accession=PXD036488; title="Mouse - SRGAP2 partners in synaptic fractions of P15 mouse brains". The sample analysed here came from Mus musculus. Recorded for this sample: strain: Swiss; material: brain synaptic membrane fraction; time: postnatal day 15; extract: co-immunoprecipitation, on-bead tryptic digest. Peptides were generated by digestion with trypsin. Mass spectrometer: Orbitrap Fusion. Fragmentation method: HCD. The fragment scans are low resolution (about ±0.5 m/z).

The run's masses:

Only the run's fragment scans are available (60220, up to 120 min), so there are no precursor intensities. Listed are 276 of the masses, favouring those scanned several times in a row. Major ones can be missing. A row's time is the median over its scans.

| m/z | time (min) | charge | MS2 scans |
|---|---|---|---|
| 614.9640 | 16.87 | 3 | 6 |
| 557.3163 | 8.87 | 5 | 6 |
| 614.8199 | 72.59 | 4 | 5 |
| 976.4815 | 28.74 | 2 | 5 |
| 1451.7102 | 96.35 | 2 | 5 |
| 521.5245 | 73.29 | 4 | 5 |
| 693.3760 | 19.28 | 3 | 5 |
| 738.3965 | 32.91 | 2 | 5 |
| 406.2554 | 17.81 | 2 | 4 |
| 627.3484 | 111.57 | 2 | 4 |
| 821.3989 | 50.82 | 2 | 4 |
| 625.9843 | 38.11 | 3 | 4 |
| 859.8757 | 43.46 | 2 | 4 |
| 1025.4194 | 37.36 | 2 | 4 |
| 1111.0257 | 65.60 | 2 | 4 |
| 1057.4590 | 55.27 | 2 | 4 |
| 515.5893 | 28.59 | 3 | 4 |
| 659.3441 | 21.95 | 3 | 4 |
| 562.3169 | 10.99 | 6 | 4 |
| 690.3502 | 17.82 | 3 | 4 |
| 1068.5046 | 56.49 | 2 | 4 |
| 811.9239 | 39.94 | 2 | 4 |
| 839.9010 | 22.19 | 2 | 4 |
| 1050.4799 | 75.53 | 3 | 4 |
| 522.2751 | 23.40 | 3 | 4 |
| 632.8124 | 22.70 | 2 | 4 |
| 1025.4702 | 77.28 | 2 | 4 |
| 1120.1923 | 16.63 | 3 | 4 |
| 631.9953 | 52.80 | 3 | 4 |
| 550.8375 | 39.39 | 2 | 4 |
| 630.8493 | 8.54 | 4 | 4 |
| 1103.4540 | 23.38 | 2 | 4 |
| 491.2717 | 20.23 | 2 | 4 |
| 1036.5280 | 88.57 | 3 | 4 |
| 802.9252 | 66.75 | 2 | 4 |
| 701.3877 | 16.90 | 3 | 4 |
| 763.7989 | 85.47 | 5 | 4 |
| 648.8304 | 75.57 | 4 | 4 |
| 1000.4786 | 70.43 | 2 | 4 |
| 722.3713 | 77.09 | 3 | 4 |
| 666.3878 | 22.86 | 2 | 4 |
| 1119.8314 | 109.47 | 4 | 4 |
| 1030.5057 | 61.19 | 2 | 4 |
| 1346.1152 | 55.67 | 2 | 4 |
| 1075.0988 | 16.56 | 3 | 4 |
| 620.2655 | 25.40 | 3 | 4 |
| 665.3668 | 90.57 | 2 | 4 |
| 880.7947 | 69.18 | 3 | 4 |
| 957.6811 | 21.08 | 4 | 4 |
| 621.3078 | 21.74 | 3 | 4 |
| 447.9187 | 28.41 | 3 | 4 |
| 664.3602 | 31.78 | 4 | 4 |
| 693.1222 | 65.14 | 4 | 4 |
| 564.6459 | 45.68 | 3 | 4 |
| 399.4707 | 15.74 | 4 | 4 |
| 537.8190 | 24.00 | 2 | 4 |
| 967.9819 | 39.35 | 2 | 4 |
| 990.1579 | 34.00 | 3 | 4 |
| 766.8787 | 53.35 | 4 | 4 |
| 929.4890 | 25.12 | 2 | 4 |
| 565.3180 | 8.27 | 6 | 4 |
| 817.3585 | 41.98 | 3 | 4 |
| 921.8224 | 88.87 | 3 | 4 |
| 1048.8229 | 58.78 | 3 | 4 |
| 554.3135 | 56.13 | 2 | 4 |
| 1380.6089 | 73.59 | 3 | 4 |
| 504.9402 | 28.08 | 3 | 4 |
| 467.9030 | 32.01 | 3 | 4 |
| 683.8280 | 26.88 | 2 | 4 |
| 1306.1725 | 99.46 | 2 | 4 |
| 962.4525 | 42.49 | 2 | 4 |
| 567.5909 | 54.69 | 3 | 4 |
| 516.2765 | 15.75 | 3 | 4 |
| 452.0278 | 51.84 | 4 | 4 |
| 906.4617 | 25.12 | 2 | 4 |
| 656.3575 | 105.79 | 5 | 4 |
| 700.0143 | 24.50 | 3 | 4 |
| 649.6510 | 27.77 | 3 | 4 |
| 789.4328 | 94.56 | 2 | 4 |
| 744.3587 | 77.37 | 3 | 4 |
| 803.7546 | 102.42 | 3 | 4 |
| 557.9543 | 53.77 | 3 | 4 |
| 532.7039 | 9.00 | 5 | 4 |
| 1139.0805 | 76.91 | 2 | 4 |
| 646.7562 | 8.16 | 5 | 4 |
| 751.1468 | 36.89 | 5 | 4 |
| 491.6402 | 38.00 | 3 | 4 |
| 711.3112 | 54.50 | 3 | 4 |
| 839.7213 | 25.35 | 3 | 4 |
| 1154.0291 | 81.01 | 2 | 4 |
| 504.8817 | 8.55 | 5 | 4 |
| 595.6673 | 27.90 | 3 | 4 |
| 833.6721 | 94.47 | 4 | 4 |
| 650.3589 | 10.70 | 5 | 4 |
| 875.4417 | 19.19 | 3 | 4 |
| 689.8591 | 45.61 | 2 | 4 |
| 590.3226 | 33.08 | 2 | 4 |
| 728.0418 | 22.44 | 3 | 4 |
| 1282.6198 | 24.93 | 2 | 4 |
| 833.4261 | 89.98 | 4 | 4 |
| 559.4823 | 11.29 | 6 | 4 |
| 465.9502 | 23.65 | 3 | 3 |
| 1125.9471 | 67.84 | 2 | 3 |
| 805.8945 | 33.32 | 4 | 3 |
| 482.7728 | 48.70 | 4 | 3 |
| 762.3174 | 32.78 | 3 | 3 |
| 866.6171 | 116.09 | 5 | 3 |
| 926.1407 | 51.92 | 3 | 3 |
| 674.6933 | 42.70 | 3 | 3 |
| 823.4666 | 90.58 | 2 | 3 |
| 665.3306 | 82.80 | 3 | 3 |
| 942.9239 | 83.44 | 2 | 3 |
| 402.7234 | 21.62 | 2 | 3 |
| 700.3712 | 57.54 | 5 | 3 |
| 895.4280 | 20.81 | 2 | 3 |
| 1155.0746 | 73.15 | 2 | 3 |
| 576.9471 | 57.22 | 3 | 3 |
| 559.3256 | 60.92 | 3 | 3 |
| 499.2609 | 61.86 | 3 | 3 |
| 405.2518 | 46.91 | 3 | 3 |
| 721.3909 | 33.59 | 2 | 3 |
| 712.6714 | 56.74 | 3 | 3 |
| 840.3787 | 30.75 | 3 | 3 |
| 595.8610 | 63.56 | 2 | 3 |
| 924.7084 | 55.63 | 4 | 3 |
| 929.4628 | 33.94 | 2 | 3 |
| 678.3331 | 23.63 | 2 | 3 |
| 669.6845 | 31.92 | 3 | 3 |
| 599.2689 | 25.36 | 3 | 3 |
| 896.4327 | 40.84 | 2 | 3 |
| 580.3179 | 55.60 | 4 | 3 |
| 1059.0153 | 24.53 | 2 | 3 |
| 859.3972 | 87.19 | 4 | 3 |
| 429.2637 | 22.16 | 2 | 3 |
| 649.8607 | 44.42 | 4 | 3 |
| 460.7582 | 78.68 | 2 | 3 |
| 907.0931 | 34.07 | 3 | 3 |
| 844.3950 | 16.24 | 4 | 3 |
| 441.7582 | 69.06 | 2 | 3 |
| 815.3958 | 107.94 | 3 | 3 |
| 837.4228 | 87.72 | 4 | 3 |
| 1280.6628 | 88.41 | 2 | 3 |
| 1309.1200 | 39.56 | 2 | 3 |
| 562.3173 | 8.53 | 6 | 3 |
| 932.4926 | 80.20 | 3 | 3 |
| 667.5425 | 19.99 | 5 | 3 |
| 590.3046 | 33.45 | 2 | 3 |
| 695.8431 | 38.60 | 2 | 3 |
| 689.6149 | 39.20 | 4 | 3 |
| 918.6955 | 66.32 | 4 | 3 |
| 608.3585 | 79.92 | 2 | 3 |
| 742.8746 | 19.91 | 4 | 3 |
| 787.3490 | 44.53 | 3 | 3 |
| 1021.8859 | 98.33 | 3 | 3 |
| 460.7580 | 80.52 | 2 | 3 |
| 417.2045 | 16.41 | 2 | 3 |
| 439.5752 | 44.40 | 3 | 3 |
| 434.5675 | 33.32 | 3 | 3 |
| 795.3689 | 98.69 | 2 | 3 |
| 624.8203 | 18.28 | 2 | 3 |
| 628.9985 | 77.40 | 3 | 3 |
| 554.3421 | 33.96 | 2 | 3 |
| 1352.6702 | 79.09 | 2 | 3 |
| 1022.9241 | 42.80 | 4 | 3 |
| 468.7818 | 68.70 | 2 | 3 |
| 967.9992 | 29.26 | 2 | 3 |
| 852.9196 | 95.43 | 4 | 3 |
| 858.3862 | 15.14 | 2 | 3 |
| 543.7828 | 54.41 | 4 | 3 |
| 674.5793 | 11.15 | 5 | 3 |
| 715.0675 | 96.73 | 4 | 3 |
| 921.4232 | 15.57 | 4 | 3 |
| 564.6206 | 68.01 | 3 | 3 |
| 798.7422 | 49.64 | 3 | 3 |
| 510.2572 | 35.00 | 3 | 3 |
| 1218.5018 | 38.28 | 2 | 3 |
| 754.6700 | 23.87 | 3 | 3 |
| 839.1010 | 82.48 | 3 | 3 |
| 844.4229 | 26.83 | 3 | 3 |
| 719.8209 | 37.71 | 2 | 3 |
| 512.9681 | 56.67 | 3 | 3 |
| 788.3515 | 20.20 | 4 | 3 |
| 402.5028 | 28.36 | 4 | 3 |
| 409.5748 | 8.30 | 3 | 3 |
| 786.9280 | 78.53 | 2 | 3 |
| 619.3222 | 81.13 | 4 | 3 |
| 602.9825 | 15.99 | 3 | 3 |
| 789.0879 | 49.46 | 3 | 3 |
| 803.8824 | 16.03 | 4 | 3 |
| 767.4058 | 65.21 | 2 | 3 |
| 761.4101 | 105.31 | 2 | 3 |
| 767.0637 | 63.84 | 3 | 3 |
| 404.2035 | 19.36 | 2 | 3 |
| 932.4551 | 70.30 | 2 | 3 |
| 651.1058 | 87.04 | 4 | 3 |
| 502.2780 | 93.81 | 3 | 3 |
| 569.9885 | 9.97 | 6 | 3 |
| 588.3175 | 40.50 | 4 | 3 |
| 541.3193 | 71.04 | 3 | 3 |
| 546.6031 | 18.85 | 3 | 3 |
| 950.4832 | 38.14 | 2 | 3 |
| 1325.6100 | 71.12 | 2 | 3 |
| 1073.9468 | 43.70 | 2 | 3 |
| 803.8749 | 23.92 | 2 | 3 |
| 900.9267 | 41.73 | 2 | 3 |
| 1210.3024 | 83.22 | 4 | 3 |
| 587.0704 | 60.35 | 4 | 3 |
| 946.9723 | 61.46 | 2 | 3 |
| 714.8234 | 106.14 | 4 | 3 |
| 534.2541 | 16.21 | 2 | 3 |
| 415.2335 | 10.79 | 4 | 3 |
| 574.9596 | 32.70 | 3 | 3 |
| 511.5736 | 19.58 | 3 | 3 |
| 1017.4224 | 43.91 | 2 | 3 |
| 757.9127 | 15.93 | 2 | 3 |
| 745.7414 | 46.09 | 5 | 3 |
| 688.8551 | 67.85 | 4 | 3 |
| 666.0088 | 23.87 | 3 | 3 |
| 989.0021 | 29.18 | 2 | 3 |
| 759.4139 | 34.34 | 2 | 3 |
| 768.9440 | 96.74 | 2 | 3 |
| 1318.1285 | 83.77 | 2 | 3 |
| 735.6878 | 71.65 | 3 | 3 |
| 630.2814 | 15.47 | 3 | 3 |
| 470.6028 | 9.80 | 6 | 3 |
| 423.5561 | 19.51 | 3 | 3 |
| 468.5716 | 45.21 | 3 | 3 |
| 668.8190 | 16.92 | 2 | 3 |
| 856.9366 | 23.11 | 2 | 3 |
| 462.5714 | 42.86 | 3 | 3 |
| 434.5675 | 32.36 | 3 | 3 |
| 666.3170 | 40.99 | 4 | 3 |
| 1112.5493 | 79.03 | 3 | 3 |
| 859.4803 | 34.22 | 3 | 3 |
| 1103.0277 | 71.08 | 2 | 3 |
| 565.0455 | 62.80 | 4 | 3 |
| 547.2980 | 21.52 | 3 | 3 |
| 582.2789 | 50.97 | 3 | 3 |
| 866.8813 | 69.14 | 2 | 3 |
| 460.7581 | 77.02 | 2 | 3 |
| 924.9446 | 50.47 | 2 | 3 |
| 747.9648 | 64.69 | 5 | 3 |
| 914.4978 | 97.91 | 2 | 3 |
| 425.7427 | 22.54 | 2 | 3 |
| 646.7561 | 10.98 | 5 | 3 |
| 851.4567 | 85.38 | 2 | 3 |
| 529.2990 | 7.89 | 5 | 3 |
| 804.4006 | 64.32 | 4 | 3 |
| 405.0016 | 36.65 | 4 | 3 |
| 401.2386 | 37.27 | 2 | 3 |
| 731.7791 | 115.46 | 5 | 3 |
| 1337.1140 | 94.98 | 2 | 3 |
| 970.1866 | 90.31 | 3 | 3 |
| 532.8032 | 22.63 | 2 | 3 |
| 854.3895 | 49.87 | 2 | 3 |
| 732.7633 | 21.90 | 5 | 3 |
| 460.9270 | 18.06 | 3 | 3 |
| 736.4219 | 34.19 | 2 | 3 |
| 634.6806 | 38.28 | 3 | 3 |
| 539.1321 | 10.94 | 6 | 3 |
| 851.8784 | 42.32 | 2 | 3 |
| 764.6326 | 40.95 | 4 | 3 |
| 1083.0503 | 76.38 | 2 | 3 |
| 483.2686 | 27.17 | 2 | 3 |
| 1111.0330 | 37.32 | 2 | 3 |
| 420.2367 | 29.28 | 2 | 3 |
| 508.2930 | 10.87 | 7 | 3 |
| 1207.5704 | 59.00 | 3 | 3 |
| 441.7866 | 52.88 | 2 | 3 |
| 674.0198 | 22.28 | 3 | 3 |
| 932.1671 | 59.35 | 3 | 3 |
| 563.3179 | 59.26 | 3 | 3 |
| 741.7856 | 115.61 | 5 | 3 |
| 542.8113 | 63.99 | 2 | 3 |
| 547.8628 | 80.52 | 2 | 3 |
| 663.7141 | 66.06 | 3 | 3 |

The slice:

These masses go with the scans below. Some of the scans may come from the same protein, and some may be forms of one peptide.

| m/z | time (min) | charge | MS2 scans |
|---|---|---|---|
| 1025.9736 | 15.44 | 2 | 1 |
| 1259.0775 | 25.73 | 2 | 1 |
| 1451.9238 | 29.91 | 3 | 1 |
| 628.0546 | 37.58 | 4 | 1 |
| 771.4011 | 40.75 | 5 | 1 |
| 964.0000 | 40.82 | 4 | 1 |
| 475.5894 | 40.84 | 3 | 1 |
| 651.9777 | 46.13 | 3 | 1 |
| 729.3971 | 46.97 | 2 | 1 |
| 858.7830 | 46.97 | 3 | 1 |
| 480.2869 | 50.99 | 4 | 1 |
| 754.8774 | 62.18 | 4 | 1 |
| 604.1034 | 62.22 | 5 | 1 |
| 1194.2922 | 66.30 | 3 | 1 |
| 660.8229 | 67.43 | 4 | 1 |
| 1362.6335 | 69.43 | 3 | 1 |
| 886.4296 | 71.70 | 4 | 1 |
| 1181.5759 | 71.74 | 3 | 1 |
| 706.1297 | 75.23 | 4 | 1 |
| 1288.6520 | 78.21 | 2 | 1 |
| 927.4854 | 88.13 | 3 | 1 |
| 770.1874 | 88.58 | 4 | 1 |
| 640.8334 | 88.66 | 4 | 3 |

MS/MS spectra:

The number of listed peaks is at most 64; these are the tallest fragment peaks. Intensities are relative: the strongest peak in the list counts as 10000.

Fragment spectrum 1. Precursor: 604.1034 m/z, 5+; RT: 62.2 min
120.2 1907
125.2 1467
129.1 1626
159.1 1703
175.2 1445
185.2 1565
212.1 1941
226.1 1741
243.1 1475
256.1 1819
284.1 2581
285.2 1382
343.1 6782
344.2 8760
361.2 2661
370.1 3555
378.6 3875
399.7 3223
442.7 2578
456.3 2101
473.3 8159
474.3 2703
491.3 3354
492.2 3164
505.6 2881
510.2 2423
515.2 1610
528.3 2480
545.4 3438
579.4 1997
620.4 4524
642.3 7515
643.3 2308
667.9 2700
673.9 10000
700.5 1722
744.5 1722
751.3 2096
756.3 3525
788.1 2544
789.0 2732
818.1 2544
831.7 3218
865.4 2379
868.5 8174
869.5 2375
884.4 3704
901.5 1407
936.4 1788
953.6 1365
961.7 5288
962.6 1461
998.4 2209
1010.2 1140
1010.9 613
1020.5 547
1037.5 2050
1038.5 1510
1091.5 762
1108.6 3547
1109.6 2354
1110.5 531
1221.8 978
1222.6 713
Fragment matches:
m/z 673.9: y17^3
m/z 868.5: y15^2
m/z 473.3: y4
m/z 642.3: b5
m/z 961.7: y16^2
m/z 620.4: y5
m/z 378.6: b6^2
m/z 884.4: b7
m/z 1108.6: y10
m/z 756.3: b6
m/z 474.3: y4+i
m/z 442.7: b7^2
m/z 818.1: y14^2
m/z 528.3: b4
m/z 865.4: y7
m/z 1109.6: y10+i
m/z 643.3: b5+i
m/z 998.4: b8
m/z 456.3: y4-NH3
m/z 751.3: y6
m/z 1037.5: y9
m/z 579.4: y15^3
m/z 120.2: imm(F)
m/z 936.4: y8
m/z 744.5: y13^2
m/z 159.1: imm(W)
m/z 129.1: y1-H2O
m/z 1038.5: y9+i
m/z 1010.2: y17^2
m/z 1091.5: y10-NH3
m/z 1020.5: y9-NH3
Candidates:
  ERELNNQNPWTFEHIATANMFGIRK [0.99]

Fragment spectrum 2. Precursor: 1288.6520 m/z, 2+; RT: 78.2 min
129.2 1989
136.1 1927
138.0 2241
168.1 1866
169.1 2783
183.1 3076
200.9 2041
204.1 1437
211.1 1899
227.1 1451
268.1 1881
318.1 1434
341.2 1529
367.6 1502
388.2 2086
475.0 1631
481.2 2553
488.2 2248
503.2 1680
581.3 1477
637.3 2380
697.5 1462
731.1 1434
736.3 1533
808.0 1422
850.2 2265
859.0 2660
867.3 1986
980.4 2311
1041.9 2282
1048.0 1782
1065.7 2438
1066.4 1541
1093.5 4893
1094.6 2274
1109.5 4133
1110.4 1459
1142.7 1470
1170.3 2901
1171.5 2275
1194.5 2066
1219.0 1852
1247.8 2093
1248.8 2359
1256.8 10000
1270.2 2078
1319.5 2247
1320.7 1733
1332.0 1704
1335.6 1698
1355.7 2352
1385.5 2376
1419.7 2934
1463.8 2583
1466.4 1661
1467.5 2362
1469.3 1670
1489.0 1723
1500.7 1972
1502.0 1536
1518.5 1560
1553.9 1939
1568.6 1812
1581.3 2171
Fragment matches:
m/z 1093.5: y11-NH3
m/z 1109.5: b9
m/z 481.2: y4
m/z 637.3: y6
m/z 1467.5: y14
m/z 1094.6: y11-NH3+i
m/z 129.2: y1-H2O
m/z 867.3: y8
m/z 136.1: imm(Y)
m/z 211.1: a2
m/z 1335.6: b11
m/z 736.3: y7
m/z 204.1: y2
m/z 318.1: y3
Candidates:
  THLRDM(ox)IILPEMVGSMVGVYNGK [0.45]
  THLRDMIILPEM(ox)VGSMVGVYNGK [0.25]
  THLRDMIILPEMVGSM(ox)VGVYNGK [0.20]
These differ only in where the modification sits.

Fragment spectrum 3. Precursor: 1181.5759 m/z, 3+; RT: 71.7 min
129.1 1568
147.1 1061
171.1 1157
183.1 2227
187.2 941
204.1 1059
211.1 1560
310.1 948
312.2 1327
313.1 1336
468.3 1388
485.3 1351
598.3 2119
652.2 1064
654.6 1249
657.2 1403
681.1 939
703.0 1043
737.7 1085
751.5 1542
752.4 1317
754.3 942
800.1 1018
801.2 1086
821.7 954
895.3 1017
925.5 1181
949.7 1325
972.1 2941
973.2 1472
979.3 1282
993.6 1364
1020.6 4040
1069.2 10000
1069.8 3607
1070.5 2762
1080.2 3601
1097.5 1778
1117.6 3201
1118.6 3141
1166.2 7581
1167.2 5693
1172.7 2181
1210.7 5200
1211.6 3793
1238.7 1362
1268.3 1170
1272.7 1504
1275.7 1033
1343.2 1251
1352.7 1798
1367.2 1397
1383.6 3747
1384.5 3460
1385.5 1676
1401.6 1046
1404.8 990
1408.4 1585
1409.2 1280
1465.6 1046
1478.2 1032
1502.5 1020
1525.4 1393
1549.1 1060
Fragment matches:
m/z 1210.7: b12
m/z 1020.6: y27^3
m/z 1211.6: b12+i
m/z 1069.8: y18^2
m/z 598.3: b6
m/z 1097.5: b11
m/z 751.5: b15^2
m/z 485.3: b5 or b10^2
m/z 654.6: b13^2
m/z 925.5: b26^3
m/z 171.1: b2
m/z 703.0: b14^2
m/z 800.1: b16^2
m/z 1404.8: b14
Candidates:
  GLDQALKEGGKLPPPPPPSYDPDYIQCPYCQR [0.90]

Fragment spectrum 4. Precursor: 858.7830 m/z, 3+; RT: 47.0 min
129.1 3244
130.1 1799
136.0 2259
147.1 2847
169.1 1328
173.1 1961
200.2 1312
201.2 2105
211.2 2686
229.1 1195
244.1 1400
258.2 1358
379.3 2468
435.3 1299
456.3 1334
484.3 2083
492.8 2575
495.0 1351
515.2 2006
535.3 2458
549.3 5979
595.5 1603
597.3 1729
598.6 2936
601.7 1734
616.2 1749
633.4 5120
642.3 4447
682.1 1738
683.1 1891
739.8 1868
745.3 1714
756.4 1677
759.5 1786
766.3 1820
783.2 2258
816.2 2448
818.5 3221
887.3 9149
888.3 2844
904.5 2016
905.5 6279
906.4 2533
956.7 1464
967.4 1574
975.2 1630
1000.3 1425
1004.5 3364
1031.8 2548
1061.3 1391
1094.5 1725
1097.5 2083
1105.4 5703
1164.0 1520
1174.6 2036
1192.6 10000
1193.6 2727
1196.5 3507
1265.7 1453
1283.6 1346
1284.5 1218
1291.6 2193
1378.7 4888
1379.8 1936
Fragment matches:
m/z 1192.6: y11
m/z 887.3: b8
m/z 905.5: y8
m/z 549.3: b10^2
m/z 1105.4: y10
m/z 633.4: b12-H2O^2
m/z 1378.7: y13
m/z 642.3: b12^2
m/z 1196.5: b11
m/z 1004.5: y9
m/z 129.1: y1-H2O
m/z 818.5: y7
m/z 147.1: y1
m/z 888.3: b8+i
m/z 1193.6: y11+i
m/z 492.8: b9^2
m/z 906.4: y8+i
m/z 816.2: b7
m/z 1291.6: y12
m/z 1097.5: b10
m/z 1174.6: y11-H2O
m/z 1379.8: y13+i
m/z 739.8: y14^2
m/z 967.4: b9-NH3
m/z 1283.6: b12
m/z 1284.5: b12+i
m/z 229.1: y2-NH3
Candidates:
  SSDNRQQAPLVSVSTVSEEVSKVK [0.99]

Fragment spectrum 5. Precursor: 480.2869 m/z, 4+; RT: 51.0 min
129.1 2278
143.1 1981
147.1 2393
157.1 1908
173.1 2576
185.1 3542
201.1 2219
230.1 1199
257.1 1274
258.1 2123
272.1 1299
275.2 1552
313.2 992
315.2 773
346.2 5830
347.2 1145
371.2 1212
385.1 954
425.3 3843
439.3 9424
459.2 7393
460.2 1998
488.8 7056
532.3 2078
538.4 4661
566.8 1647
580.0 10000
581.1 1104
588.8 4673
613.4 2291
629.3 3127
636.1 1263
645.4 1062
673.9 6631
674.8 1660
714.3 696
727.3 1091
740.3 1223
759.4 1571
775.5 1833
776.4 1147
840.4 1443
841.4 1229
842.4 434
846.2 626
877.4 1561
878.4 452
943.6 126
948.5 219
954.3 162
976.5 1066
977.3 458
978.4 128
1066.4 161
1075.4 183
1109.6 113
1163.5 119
Fragment matches:
m/z 580.0: b11-H2O^2
m/z 439.3: b8^2
m/z 459.2: y4
m/z 488.8: b9^2
m/z 673.9: b13^2
m/z 346.2: y3
m/z 588.8: b11^2
m/z 538.4: b10^2
m/z 185.1: b2
m/z 629.3: y6
m/z 147.1: y1
m/z 129.1: y1-H2O
m/z 258.1: y2-NH3
m/z 460.2: y4+i
m/z 157.1: a2
m/z 877.4: b8
m/z 275.2: y2
m/z 257.1: y2-H2O
m/z 740.3: b7
m/z 230.1: y4^2
m/z 976.5: b9
m/z 645.4: b12^2
m/z 313.2: a3
m/z 315.2: y6^2
m/z 977.3: b9+i
m/z 878.4: b8+i
m/z 948.5: a9
Candidates:
  AIRLNDGHVVTLGLLAQK [0.99]

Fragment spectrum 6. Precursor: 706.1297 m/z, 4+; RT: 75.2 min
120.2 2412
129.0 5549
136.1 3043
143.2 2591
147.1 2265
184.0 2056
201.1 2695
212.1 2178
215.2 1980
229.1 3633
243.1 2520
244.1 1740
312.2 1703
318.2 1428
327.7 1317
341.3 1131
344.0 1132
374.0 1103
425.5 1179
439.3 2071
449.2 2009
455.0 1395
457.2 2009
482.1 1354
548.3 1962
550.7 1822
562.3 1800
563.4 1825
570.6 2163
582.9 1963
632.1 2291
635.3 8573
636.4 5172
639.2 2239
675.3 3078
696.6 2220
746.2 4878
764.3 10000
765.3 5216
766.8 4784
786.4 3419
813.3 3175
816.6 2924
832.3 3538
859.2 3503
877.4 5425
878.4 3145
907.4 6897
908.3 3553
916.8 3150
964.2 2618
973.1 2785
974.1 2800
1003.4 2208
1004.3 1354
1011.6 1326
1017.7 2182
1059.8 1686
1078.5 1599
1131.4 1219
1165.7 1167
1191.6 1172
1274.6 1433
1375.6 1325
Fragment matches:
m/z 764.3: y7
m/z 635.3: y6
m/z 907.4: b16-H2O^2
m/z 129.0: y1-H2O
m/z 877.4: y8
m/z 765.3: y7+i
m/z 229.1: b2
m/z 916.8: b16^2
m/z 878.4: y8+i
m/z 675.3: b6
m/z 816.6: b14^2
m/z 973.1: b17^2
m/z 201.1: a2
m/z 964.2: b17-H2O^2
m/z 147.1: y1
m/z 1017.7: y18^2
m/z 212.1: b2-NH3
m/z 439.3: y8^2
m/z 449.2: y4
m/z 548.3: y5
m/z 562.3: b5
m/z 318.2: y3-NH3 or y6^2
m/z 1375.6: b12
Candidates:
  NNPVHLITEEDLKQISILESVNTSK [0.99]

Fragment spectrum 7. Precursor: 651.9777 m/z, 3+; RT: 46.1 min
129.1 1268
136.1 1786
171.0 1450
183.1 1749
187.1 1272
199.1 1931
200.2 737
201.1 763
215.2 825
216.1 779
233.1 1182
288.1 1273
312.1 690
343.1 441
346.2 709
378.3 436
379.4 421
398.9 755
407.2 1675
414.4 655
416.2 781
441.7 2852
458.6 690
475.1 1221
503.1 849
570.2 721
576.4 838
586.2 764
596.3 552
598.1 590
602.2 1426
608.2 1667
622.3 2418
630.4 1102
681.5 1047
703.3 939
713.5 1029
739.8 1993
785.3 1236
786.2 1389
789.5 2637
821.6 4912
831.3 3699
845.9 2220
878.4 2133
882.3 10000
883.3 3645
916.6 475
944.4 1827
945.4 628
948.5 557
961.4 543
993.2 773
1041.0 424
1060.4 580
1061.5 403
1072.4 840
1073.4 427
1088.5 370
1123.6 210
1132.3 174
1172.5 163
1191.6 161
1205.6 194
Fragment matches:
m/z 882.3: y7
m/z 831.3: b7
m/z 883.3: y7+i
m/z 441.7: y7^2
m/z 622.3: y5
m/z 944.4: b8
m/z 136.1: imm(Y)
m/z 602.2: b5
m/z 785.3: y6
m/z 475.1: y4
m/z 703.3: b6
m/z 503.1: b4
m/z 1072.4: b9
m/z 576.4: b10-H2O^2
m/z 416.2: b7^2
m/z 346.2: y3
m/z 945.4: b8+i
m/z 1073.4: b9+i
m/z 1123.6: y9
Candidates:
  SDYHVTQLQPYFENGR [0.99]

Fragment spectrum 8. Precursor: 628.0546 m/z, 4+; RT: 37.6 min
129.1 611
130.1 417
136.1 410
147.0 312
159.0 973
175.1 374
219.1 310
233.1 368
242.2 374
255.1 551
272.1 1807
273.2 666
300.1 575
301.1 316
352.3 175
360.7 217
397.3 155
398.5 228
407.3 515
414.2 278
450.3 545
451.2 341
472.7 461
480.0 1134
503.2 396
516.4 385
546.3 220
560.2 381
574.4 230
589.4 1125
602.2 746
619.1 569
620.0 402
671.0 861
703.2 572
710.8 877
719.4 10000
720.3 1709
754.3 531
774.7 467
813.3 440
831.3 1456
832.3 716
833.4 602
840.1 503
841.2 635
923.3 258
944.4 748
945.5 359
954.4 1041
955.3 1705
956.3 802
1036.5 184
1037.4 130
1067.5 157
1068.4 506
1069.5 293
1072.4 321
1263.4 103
Against scan 7, this peptide measures about 555.28 Da heavier. The peaks in common include scan 7's b4, b5, b6, b7 and b8. Shifted by that mass, divided by the ion's charge: that scan's y7^2 to 719.4 (y11^2 here).
Fragment matches:
m/z 719.4: y11^2
m/z 831.3: b7
m/z 480.0: y11^3
m/z 589.4: y9^2
m/z 954.4: y15^2
m/z 710.8: y11-NH3^2 or y11-H2O^2
m/z 671.0: y10^2
m/z 944.4: b8
m/z 602.2: b5
m/z 832.3: b7+i
m/z 703.2: b6
m/z 840.1: y13^2
m/z 472.7: b8^2
m/z 813.3: b7-H2O
m/z 136.1: imm(Y)
m/z 503.2: b4
m/z 945.5: b8+i
m/z 574.4: y4
Candidates:
  SDYHVTQLQPYFENGRVHYR [0.99]

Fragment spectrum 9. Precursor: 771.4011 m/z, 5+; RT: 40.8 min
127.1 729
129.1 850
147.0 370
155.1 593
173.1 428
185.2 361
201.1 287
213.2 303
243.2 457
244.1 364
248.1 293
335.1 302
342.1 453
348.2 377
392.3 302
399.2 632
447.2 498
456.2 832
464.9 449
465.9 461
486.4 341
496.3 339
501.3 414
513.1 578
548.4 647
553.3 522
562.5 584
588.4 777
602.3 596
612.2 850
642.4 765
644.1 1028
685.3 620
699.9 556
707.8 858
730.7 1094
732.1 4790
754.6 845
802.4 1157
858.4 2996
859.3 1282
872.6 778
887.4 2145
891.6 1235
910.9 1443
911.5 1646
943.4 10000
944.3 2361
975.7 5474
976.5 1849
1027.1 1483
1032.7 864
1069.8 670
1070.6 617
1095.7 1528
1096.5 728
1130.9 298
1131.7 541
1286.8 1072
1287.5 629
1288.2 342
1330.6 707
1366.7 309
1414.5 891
Fragment matches:
m/z 943.4: y27^3
m/z 975.7: y28^3
m/z 858.4: y24^3
m/z 887.4: y25^3
m/z 911.5: b12-H2O
m/z 1095.7: y20^2
m/z 910.9: y26^3
m/z 891.6: y16^2
m/z 1286.8: y24^2
m/z 1414.5: y27^2
m/z 1032.7: y30^3
m/z 612.2: b9-H2O
m/z 129.1: b2
m/z 754.6: y21^3
m/z 456.2: b7-H2O
m/z 872.6: b11
m/z 399.2: b6-H2O
m/z 602.3: a9
m/z 513.1: b8-H2O
m/z 342.1: b5-H2O
m/z 147.0: y1
m/z 248.1: y2
Candidates:
  AGSGSGGGVQNGPPASPTLAHEAAPLPSGRPRPTTNLFTK [0.90]

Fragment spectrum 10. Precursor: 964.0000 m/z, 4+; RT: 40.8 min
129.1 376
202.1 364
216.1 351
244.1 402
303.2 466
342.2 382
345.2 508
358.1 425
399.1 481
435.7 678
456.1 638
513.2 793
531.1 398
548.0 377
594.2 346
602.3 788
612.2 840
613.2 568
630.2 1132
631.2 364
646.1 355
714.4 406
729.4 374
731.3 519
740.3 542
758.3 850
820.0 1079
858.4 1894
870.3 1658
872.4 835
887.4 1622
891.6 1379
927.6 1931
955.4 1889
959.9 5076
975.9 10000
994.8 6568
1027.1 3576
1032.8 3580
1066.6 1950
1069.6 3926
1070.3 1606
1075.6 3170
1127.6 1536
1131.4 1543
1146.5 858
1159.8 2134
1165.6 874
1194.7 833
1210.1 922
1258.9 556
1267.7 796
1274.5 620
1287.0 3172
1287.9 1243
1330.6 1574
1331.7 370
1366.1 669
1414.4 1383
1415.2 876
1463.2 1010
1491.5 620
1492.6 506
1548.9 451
The same neutral mass as scan 9, in a different charge state and at about the same time. Shared peaks include scan 9's b11, y16^2, y24^2, y24^3, y25^3, y27^2, y28^3 and y30^3.
Fragment matches:
m/z 975.9: y28^3
m/z 994.8: y29^3
m/z 959.9: prec-H2O^4
m/z 1032.8: y30^3
m/z 1027.1: y19^2
m/z 1287.0: y24^2
m/z 1075.6: y31^3
m/z 858.4: y24^3
m/z 887.4: y25^3
m/z 1330.6: y11 or y25^2
m/z 1131.4: y21^2
m/z 1127.6: y33^3
m/z 1414.4: y27^2
m/z 891.6: y16^2
m/z 630.2: b9
m/z 820.0: y23-H2O^3
m/z 1463.2: y28^2
m/z 1165.6: y35^3
m/z 1146.5: y34^3
m/z 758.3: b10
m/z 612.2: b9-H2O
m/z 872.4: b11
m/z 1194.7: b15 or y36^3
m/z 513.2: b8-H2O
m/z 602.3: a9
m/z 1366.1: y26^2
m/z 456.1: b7-H2O
m/z 1491.5: y29^2
m/z 399.1: b6-H2O
m/z 531.1: b8
m/z 342.2: b5-H2O
m/z 631.2: b9+i
m/z 216.1: b3
Candidates:
  AGSGSGGGVQNGPPASPTLAHEAAPLPSGRPRPTTNLFTK [0.90]

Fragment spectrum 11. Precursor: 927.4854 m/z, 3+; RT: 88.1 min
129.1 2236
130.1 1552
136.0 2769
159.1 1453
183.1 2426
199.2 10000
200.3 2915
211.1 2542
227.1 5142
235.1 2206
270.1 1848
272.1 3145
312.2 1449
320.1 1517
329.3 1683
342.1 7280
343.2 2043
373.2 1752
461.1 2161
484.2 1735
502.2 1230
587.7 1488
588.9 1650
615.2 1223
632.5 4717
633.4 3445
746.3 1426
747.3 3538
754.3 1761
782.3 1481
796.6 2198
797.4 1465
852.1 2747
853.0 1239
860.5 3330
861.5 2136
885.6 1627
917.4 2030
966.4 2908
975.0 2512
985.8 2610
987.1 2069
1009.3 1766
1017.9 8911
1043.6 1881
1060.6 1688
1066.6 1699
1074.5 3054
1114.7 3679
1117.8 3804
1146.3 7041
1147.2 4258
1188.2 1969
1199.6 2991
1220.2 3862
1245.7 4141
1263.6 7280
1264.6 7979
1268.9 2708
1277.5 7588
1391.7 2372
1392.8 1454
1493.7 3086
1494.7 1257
Fragment matches:
m/z 199.2: a2
m/z 1017.9: y18^2
m/z 1277.5: y23^2
m/z 342.1: b3
m/z 1263.6: y11
m/z 1146.3: y21^2
m/z 227.1: b2
m/z 632.5: y11^2
m/z 1220.2: y22^2
m/z 1117.8: y20^2
m/z 747.3: y13^2
m/z 272.1: y2
m/z 1493.7: y13
m/z 1074.5: y19^2
m/z 966.4: y8
m/z 852.1: y15-H2O^2 or y23^3
m/z 975.0: y17^2
m/z 917.4: y16^2
m/z 1043.6: b10-NH3
m/z 373.2: y3
m/z 484.2: y4-NH3 or y8^2
m/z 1060.6: b10
m/z 746.3: b7
m/z 1494.7: y13+i
m/z 615.2: b6-H2O
Candidates:
  LLDFGSLSNLQVTQ(deam)PTVGM(ox)NFKTPR [0.45]
  LLDFGSLSNLQVTQPTVGM(ox)N(deam)FKTPR [0.40]
These differ only in where the modification sits.

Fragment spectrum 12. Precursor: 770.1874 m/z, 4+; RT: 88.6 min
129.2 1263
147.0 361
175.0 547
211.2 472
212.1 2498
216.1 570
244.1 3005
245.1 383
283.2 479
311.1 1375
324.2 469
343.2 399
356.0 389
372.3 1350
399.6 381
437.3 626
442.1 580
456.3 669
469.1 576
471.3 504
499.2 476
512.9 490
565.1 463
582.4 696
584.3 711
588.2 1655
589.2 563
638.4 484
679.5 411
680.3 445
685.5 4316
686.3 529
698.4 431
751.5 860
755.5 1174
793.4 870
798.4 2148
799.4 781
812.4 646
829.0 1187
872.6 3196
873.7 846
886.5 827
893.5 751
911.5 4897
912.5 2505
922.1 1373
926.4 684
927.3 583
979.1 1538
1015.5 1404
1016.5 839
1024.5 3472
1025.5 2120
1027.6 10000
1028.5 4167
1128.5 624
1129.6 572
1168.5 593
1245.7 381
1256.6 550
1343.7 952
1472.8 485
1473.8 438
Fragment matches:
m/z 1027.6: y19^2
m/z 911.5: b9 or b18^2
m/z 685.5: y19^3 or b7
m/z 1024.5: b10
m/z 872.6: y16^2
m/z 244.1: y2
m/z 798.4: b8
m/z 1025.5: b10+i
m/z 588.2: b6
m/z 979.1: y18^2
m/z 1015.5: y9
m/z 922.1: y17^2
m/z 372.3: y3
m/z 129.2: y1-H2O
m/z 829.0: y15^2
m/z 755.5: y7
m/z 1343.7: y12
m/z 793.4: y14^2
m/z 1016.5: y9+i
m/z 886.5: y8
m/z 799.4: b8+i
m/z 893.5: b9-H2O
m/z 584.3: y5
m/z 456.3: b9^2
m/z 1128.5: y10
m/z 589.2: b6+i
m/z 1256.6: y11
m/z 175.0: b2
m/z 471.3: y4
m/z 512.9: b10^2
m/z 1472.8: y13
m/z 1473.8: y13+i
m/z 698.4: y6
m/z 1245.7: y23^2
m/z 399.6: b8^2
Candidates:
  SSVSKVPLLLPNVSALESQIEMGNIVKPK [0.99]

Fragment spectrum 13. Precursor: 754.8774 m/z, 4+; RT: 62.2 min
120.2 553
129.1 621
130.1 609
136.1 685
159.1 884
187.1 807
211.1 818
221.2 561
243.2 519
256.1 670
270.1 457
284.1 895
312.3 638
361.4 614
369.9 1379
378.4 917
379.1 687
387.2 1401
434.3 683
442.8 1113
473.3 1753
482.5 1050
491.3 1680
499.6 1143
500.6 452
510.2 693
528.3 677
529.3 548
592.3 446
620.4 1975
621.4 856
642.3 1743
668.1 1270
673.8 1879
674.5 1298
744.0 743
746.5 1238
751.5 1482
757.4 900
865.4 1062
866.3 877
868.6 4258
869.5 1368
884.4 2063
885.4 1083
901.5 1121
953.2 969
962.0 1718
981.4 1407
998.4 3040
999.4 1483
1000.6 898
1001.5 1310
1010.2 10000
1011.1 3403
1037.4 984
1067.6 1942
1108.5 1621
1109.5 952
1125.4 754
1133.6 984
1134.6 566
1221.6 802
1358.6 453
Same neutral mass as scan 1, in a different charge state and at about the same time. Shared peaks include scan 1's y5, y6, y7, y9, y10, y15^2, y17^2 and y17^3.
Fragment matches:
m/z 1010.2: y17^2
m/z 868.6: y15^2
m/z 998.4: b8
m/z 884.4: b7
m/z 620.4: y5
m/z 673.8: y17^3
m/z 473.3: y4
m/z 642.3: b5
m/z 1108.5: y10
m/z 999.4: b8+i
m/z 751.5: y6
m/z 981.4: b8-NH3 or b16-H2O^2
m/z 387.2: a3
m/z 499.6: b8^2
m/z 442.8: b7^2
m/z 885.4: b7+i
m/z 865.4: y7
m/z 1133.6: b19^2
m/z 1037.4: y9
m/z 1109.5: y10+i
m/z 159.1: imm(W)
m/z 621.4: y5+i
m/z 1221.6: y11
m/z 510.2: b4-H2O
m/z 379.1: b6^2
m/z 528.3: b4
m/z 129.1: y1-H2O
m/z 120.2: imm(F)
m/z 1358.6: y12
Candidates:
  ERELNNQNPWTFEHIATANMFGIRK [0.99]

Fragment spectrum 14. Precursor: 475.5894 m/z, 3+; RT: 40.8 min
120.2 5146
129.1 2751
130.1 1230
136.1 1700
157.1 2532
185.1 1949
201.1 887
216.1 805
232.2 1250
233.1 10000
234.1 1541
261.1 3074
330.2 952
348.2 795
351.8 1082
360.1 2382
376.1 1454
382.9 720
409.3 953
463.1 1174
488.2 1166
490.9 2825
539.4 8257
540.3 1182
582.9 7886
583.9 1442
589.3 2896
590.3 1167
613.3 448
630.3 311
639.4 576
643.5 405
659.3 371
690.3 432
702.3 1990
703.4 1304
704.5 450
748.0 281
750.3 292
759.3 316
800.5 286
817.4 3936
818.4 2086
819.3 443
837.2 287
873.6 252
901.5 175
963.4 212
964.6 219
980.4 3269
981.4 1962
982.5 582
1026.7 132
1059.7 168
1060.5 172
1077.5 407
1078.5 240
Fragment matches:
m/z 233.1: a2
m/z 539.4: y9^2
m/z 582.9: y10^2
m/z 120.2: imm(F)
m/z 817.4: y7
m/z 980.4: y8
m/z 261.1: b2
m/z 589.3: y5
m/z 490.9: y8^2
m/z 157.1: y1-H2O
m/z 360.1: y3 or y9^3
m/z 702.3: y6
m/z 981.4: y8+i
m/z 136.1: imm(Y)
m/z 232.2: y2
m/z 488.2: y4
m/z 351.8: y6^2
m/z 409.3: y7^2
m/z 330.2: b3-H2O
m/z 348.2: b3
m/z 639.4: y11^2
m/z 1077.5: y9
m/z 630.3: y11-H2O^2
m/z 800.5: y7-NH3
m/z 1078.5: y9+i
m/z 963.4: y8-NH3
Candidates:
  FLSPYDLTQKGR [0.99]

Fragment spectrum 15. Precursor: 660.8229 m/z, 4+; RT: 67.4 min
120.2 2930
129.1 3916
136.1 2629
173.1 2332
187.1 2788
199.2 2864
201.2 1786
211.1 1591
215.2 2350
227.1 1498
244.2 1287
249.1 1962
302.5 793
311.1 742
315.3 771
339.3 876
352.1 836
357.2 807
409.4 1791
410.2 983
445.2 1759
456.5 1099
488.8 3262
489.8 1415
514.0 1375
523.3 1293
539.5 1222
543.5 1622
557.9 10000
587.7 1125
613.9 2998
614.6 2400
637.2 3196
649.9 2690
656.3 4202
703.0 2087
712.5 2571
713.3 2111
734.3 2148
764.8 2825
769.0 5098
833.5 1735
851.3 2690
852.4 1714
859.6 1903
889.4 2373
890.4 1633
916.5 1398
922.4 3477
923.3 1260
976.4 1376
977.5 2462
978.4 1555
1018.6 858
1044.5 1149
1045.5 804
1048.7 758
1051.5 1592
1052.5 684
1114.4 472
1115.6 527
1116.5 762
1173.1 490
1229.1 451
Fragment matches:
m/z 557.9: b10^2
m/z 656.3: prec-H2O^4
m/z 129.1: y1-H2O
m/z 922.4: y8
m/z 637.2: y5
m/z 120.2: imm(F)
m/z 649.9: b12^2
m/z 851.3: y7
m/z 889.4: b8
m/z 445.2: b8^2
m/z 852.4: y7+i
m/z 890.4: b8+i
m/z 1051.5: y9
m/z 523.3: y4
m/z 923.3: y8+i
m/z 352.1: b6^2
m/z 302.5: b5^2
m/z 1116.5: b21^2
m/z 1052.5: y9+i
m/z 1114.4: b10
Candidates:
  HLSEHVDAPQLASGFEATINNFDK [0.99]

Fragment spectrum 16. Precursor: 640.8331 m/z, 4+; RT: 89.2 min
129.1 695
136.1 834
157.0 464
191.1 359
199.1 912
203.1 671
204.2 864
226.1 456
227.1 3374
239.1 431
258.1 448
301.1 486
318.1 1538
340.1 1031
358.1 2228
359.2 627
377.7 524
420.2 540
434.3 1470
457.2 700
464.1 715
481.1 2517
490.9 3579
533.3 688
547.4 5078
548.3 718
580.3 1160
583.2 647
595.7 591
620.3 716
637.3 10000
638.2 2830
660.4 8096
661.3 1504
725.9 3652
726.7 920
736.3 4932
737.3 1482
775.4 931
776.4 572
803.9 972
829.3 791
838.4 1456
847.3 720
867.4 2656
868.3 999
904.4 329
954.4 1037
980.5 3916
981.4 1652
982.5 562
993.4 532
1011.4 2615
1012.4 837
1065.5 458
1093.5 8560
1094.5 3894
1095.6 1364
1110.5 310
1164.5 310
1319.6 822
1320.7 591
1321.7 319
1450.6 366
Fragment matches:
m/z 637.3: y6
m/z 1093.5: b9
m/z 660.4: b11^2
m/z 547.4: b9^2
m/z 736.3: y7
m/z 980.5: b8
m/z 1094.5: b9+i
m/z 725.9: b12^2
m/z 490.9: b8^2
m/z 638.2: y6+i
m/z 867.4: y8 or b7
m/z 1011.4: y10
m/z 481.1: y4
m/z 981.4: b8+i
m/z 318.1: y3
m/z 434.3: b7^2 or y8^2
m/z 838.4: b15-H2O^2 or y16-H2O^2
m/z 580.3: y5
m/z 954.4: y9
m/z 803.9: b14^2
m/z 775.4: b13^2
m/z 204.2: y2
m/z 1012.4: y10+i
m/z 136.1: imm(Y)
m/z 1319.6: b11
m/z 620.3: y6-NH3
m/z 464.1: y4-NH3
m/z 129.1: y1-H2O
m/z 595.7: b10^2
m/z 1320.7: b11+i
m/z 993.4: y10-H2O
m/z 377.7: b6^2
m/z 301.1: y3-NH3
m/z 239.1: b2
m/z 1110.5: y11
Candidates:
  THLRDMIILPEMVGSMVGVYNGK [0.99]

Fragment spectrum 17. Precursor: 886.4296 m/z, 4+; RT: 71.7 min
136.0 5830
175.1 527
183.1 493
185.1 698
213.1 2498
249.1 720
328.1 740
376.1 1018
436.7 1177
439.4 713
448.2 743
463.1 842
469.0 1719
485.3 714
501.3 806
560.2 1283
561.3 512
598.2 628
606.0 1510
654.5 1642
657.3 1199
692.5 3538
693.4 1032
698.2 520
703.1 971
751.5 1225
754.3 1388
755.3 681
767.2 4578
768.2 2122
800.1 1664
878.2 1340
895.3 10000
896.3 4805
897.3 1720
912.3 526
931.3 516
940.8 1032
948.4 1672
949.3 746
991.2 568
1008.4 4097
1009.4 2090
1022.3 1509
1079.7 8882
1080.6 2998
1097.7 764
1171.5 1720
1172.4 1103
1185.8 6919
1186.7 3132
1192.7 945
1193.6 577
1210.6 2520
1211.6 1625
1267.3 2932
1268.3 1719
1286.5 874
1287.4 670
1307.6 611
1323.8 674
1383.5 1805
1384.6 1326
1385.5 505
The same neutral mass as scan 3, at another charge and at about the same time. The peaks in common include scan 3's b6, b11, b12, b13^2, b14^2, b15^2 and b16^2.
Fragment matches:
m/z 1079.7: b21^2
m/z 1185.8: b23^2
m/z 136.0: imm(Y)
m/z 1267.3: b24^2
m/z 1210.6: b12
m/z 800.1: b16^2
m/z 654.5: b13^2
m/z 1211.6: b12+i
m/z 606.0: b12^2
m/z 1022.3: b20^2
m/z 751.5: b15^2
m/z 940.8: b19^2
m/z 703.1: b14^2
m/z 1192.7: b12-H2O
m/z 1097.7: b11
m/z 485.3: b5
m/z 1323.8: b25^2
m/z 598.2: b6
m/z 175.1: y1
m/z 912.3: b9
Candidates:
  GLDQALKEGGKLPPPPPPSYDPDYIQCPYCQR [0.99]

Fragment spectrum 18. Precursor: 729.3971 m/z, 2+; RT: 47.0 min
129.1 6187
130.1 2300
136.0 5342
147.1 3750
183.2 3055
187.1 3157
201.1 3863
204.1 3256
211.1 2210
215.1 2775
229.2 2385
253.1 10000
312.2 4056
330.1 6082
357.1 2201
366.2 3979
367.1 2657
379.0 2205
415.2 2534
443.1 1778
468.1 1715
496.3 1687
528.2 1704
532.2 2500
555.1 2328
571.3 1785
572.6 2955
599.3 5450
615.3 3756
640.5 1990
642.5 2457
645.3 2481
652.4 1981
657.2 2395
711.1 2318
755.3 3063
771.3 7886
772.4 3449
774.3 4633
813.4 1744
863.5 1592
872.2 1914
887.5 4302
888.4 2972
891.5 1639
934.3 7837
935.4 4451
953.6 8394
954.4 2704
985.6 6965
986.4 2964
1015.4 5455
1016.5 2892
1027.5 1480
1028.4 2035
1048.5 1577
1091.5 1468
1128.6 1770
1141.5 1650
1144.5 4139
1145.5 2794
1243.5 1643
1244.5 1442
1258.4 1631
Fragment matches:
m/z 129.1: y1-H2O
m/z 330.1: b3
m/z 1015.4: y8
m/z 774.3: y6
m/z 887.5: y7
m/z 147.1: y1
m/z 187.1: a2
m/z 888.4: y7+i
m/z 1016.5: y8+i
m/z 215.1: b2
m/z 415.2: a4
m/z 532.2: y4
m/z 645.3: y5
m/z 571.3: b5
m/z 443.1: b4
m/z 1128.6: y9
m/z 813.4: b7
m/z 1243.5: y10
m/z 1244.5: y10+i
Candidates:
  LTDIQIELQQEK [0.99]

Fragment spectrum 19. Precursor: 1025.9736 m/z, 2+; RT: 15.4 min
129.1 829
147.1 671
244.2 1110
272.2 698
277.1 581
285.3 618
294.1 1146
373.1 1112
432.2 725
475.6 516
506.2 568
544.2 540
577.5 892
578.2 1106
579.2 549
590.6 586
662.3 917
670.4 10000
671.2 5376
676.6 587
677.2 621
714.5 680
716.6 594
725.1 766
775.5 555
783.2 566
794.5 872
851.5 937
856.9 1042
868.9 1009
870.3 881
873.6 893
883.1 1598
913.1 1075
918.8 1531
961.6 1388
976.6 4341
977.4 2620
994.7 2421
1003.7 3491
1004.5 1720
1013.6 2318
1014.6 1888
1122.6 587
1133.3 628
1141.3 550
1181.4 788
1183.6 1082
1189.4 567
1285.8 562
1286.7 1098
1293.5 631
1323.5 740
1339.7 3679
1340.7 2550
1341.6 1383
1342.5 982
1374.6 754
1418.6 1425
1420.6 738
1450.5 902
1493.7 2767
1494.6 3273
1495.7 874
Fragment matches: none made
Candidates: unidentified

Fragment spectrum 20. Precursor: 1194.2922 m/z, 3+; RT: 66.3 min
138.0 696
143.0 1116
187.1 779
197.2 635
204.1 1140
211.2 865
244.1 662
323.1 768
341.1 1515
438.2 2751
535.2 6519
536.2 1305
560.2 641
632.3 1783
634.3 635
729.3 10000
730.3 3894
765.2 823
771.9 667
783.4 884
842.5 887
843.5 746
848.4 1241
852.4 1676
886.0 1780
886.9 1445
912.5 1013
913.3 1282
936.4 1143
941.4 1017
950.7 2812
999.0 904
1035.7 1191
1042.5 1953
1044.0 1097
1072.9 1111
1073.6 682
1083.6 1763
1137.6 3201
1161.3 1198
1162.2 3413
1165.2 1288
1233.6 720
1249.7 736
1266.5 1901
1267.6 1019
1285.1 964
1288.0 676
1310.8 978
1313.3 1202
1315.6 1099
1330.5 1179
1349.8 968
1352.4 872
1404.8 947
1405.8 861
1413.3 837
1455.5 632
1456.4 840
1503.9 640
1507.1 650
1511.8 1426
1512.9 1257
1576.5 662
Fragment matches:
m/z 729.3: y7
m/z 535.2: y5
m/z 730.3: y7+i
m/z 1137.6: y34^3
m/z 438.2: y4
m/z 1042.5: y10
m/z 632.3: y6
m/z 1083.6: b12
m/z 341.1: y3
m/z 1511.8: y15
m/z 536.2: y5+i
m/z 913.3: b10
m/z 1512.9: y15+i
m/z 1035.7: b21^2
m/z 143.0: a2
m/z 1072.9: y21^2
m/z 1315.6: y13
m/z 912.5: y18^2
m/z 1404.8: y28-H2O^2
m/z 842.5: y8
m/z 323.1: y3-H2O
m/z 1249.7: y24^2
m/z 244.1: y2
m/z 1576.5: y31-H2O^2
Candidates:
  AVPSGQSQTGAVTHDPPQDPVPVSSVSLIPPPPPPK [0.90]

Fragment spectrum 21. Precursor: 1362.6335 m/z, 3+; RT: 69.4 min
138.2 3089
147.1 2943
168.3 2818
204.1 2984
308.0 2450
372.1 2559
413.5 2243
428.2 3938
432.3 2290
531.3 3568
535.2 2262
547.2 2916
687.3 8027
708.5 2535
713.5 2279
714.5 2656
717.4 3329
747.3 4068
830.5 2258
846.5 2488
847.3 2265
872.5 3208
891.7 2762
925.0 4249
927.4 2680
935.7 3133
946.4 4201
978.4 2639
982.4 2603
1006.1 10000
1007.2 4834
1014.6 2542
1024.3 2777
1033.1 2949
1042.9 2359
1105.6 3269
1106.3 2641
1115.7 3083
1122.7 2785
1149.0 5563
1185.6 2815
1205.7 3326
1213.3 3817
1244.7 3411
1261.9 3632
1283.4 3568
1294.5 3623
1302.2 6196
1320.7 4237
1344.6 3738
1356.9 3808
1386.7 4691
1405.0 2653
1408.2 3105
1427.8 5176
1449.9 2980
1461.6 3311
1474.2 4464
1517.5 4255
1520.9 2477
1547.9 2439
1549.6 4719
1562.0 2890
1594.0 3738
Fragment matches:
m/z 1302.2: y23^2
m/z 1474.2: y27^2
m/z 1517.5: y28^2
m/z 531.3: y4
m/z 717.4: b7-H2O
m/z 872.5: y7
m/z 138.2: y2^2
m/z 147.1: y1
m/z 372.1: y6^2
m/z 846.5: b8-H2O
m/z 308.0: b3
m/z 535.2: b5
Candidates:
  YGSLNSLESTSSSGIGSYSTQMSGTDN(deam)PEQFEVLKQQK [0.75]
  YGSLNSLESTSSSGIGSYSTQMSGTDNPEQ(deam)FEVLKQQK [0.05]
These differ only in where the modification sits.

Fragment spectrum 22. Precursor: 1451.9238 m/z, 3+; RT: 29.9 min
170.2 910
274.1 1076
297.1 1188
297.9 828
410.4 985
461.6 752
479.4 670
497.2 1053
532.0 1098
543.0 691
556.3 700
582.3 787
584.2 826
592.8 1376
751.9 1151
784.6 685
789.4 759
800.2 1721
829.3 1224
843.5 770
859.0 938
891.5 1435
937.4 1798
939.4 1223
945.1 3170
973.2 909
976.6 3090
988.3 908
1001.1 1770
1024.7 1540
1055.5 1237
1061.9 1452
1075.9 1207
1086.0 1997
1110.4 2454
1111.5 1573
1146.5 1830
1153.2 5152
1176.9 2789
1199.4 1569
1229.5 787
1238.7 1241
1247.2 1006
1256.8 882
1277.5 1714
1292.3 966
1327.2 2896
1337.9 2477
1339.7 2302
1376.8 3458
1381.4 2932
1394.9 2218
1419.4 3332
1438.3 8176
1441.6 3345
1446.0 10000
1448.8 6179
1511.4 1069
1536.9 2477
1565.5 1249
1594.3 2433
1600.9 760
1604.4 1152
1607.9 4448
Fragment matches: none made
Candidates: unassigned

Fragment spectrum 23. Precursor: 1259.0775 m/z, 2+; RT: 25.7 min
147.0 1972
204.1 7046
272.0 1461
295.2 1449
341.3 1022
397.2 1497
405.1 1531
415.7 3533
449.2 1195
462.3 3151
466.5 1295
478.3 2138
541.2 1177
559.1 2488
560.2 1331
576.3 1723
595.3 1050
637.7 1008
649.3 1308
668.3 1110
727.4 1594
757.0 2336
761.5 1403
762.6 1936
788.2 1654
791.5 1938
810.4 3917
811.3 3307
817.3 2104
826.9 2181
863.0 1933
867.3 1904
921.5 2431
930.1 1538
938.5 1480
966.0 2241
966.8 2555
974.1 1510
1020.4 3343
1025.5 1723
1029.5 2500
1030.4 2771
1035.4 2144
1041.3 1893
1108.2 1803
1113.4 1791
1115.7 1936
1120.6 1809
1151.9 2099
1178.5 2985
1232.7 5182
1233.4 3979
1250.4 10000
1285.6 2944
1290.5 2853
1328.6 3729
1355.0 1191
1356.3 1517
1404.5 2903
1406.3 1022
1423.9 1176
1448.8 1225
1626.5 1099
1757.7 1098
Fragment matches:
m/z 1250.4: prec-H2O^2
m/z 1232.7: b11
m/z 1020.4: b9
m/z 462.3: y5
m/z 1285.6: y13
m/z 1404.5: b13
m/z 559.1: b5
m/z 147.0: y1
m/z 762.6: y8
m/z 863.0: y17^2
m/z 1113.4: y11
m/z 576.3: y6
m/z 405.1: y4
m/z 541.2: b5-H2O
Candidates:
  TLTENYAARPDGDYTSSVNGGNSK [0.99]

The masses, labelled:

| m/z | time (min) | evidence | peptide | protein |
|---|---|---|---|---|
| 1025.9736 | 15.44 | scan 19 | unlabelled | - |
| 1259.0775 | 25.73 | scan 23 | TLTENYAARPDGDYTSSVNGGNSK | Zc2hc1a |
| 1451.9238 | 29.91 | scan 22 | unlabelled | - |
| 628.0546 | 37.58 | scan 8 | SDYHVTQLQPYFENGRVHYR | Arhgap32 |
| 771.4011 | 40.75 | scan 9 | AGSGSGGGVQNGPPASPTLAHEAAPLPSGRPRPTTNLFTK | Mark4 |
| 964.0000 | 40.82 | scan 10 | AGSGSGGGVQNGPPASPTLAHEAAPLPSGRPRPTTNLFTK | Mark4 |
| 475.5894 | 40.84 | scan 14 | FLSPYDLTQKGR | Mrpl16 |
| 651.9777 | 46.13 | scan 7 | SDYHVTQLQPYFENGR | Arhgap32 |
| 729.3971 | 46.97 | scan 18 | LTDIQIELQQEK | Jakmip3 |
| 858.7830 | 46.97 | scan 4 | SSDNRQQAPLVSVSTVSEEVSKVK | Arfgef1 |
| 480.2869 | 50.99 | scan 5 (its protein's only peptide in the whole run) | AIRLNDGHVVTLGLLAQK | Rasgrf1 (rests on one peptide) |
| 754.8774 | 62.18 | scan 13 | ERELNNQNPWTFEHIATANMFGIRK | Mrpl16 |
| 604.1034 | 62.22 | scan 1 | ERELNNQNPWTFEHIATANMFGIRK | Mrpl16 |
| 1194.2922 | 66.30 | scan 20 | AVPSGQSQTGAVTHDPPQDPVPVSSVSLIPPPPPPK | Arhgap32 |
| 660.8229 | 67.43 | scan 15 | HLSEHVDAPQLASGFEATINNFDK | Tubgcp2 |
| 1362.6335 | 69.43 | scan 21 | YGSLNSLESTSSSGIGSYSTQMSGTDN(deam)PEQFEVLKQQK (uncertain) | Arfgef1, if the peptide is right |
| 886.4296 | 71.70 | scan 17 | GLDQALKEGGKLPPPPPPSYDPDYIQCPYCQR | Zc2hc1a |
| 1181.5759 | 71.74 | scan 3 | GLDQALKEGGKLPPPPPPSYDPDYIQCPYCQR | Zc2hc1a |
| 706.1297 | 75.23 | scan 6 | NNPVHLITEEDLKQISILESVNTSK | Ufl1 |
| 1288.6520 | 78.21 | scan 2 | THLRDM(ox)IILPEMVGSMVGVYNGK (site uncertain) | Rps15 |
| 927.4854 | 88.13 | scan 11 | LLDFGSLSNLQVTQ(deam)PTVGM(ox)NFKTPR (site uncertain) | Rps17 |
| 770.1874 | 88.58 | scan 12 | SSVSKVPLLLPNVSALESQIEMGNIVKPK | Rtn4 |
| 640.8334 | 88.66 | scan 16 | THLRDMIILPEMVGSMVGVYNGK | Rps15 |

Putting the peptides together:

- Scans 1, 13 and 14: 2 peptides of Large ribosomal subunit protein uL16m (Mrpl16, Q99N93). These scans cover residues 204-240 of its 251 residues.
- Scans 3, 17 and 23: 2 peptides of Zinc finger C2HC domain-containing protein 1A (Zc2hc1a, Q8BJH1). These scans cover residues 96-127 and 262-285 of its 324 residues.
- Scans 7, 8 and 20: 3 peptides of Rho GTPase-activating protein 32 (Arhgap32, Q811P8). These scans cover residues 1004-1039 and 1633-1652 of its 2089 residues.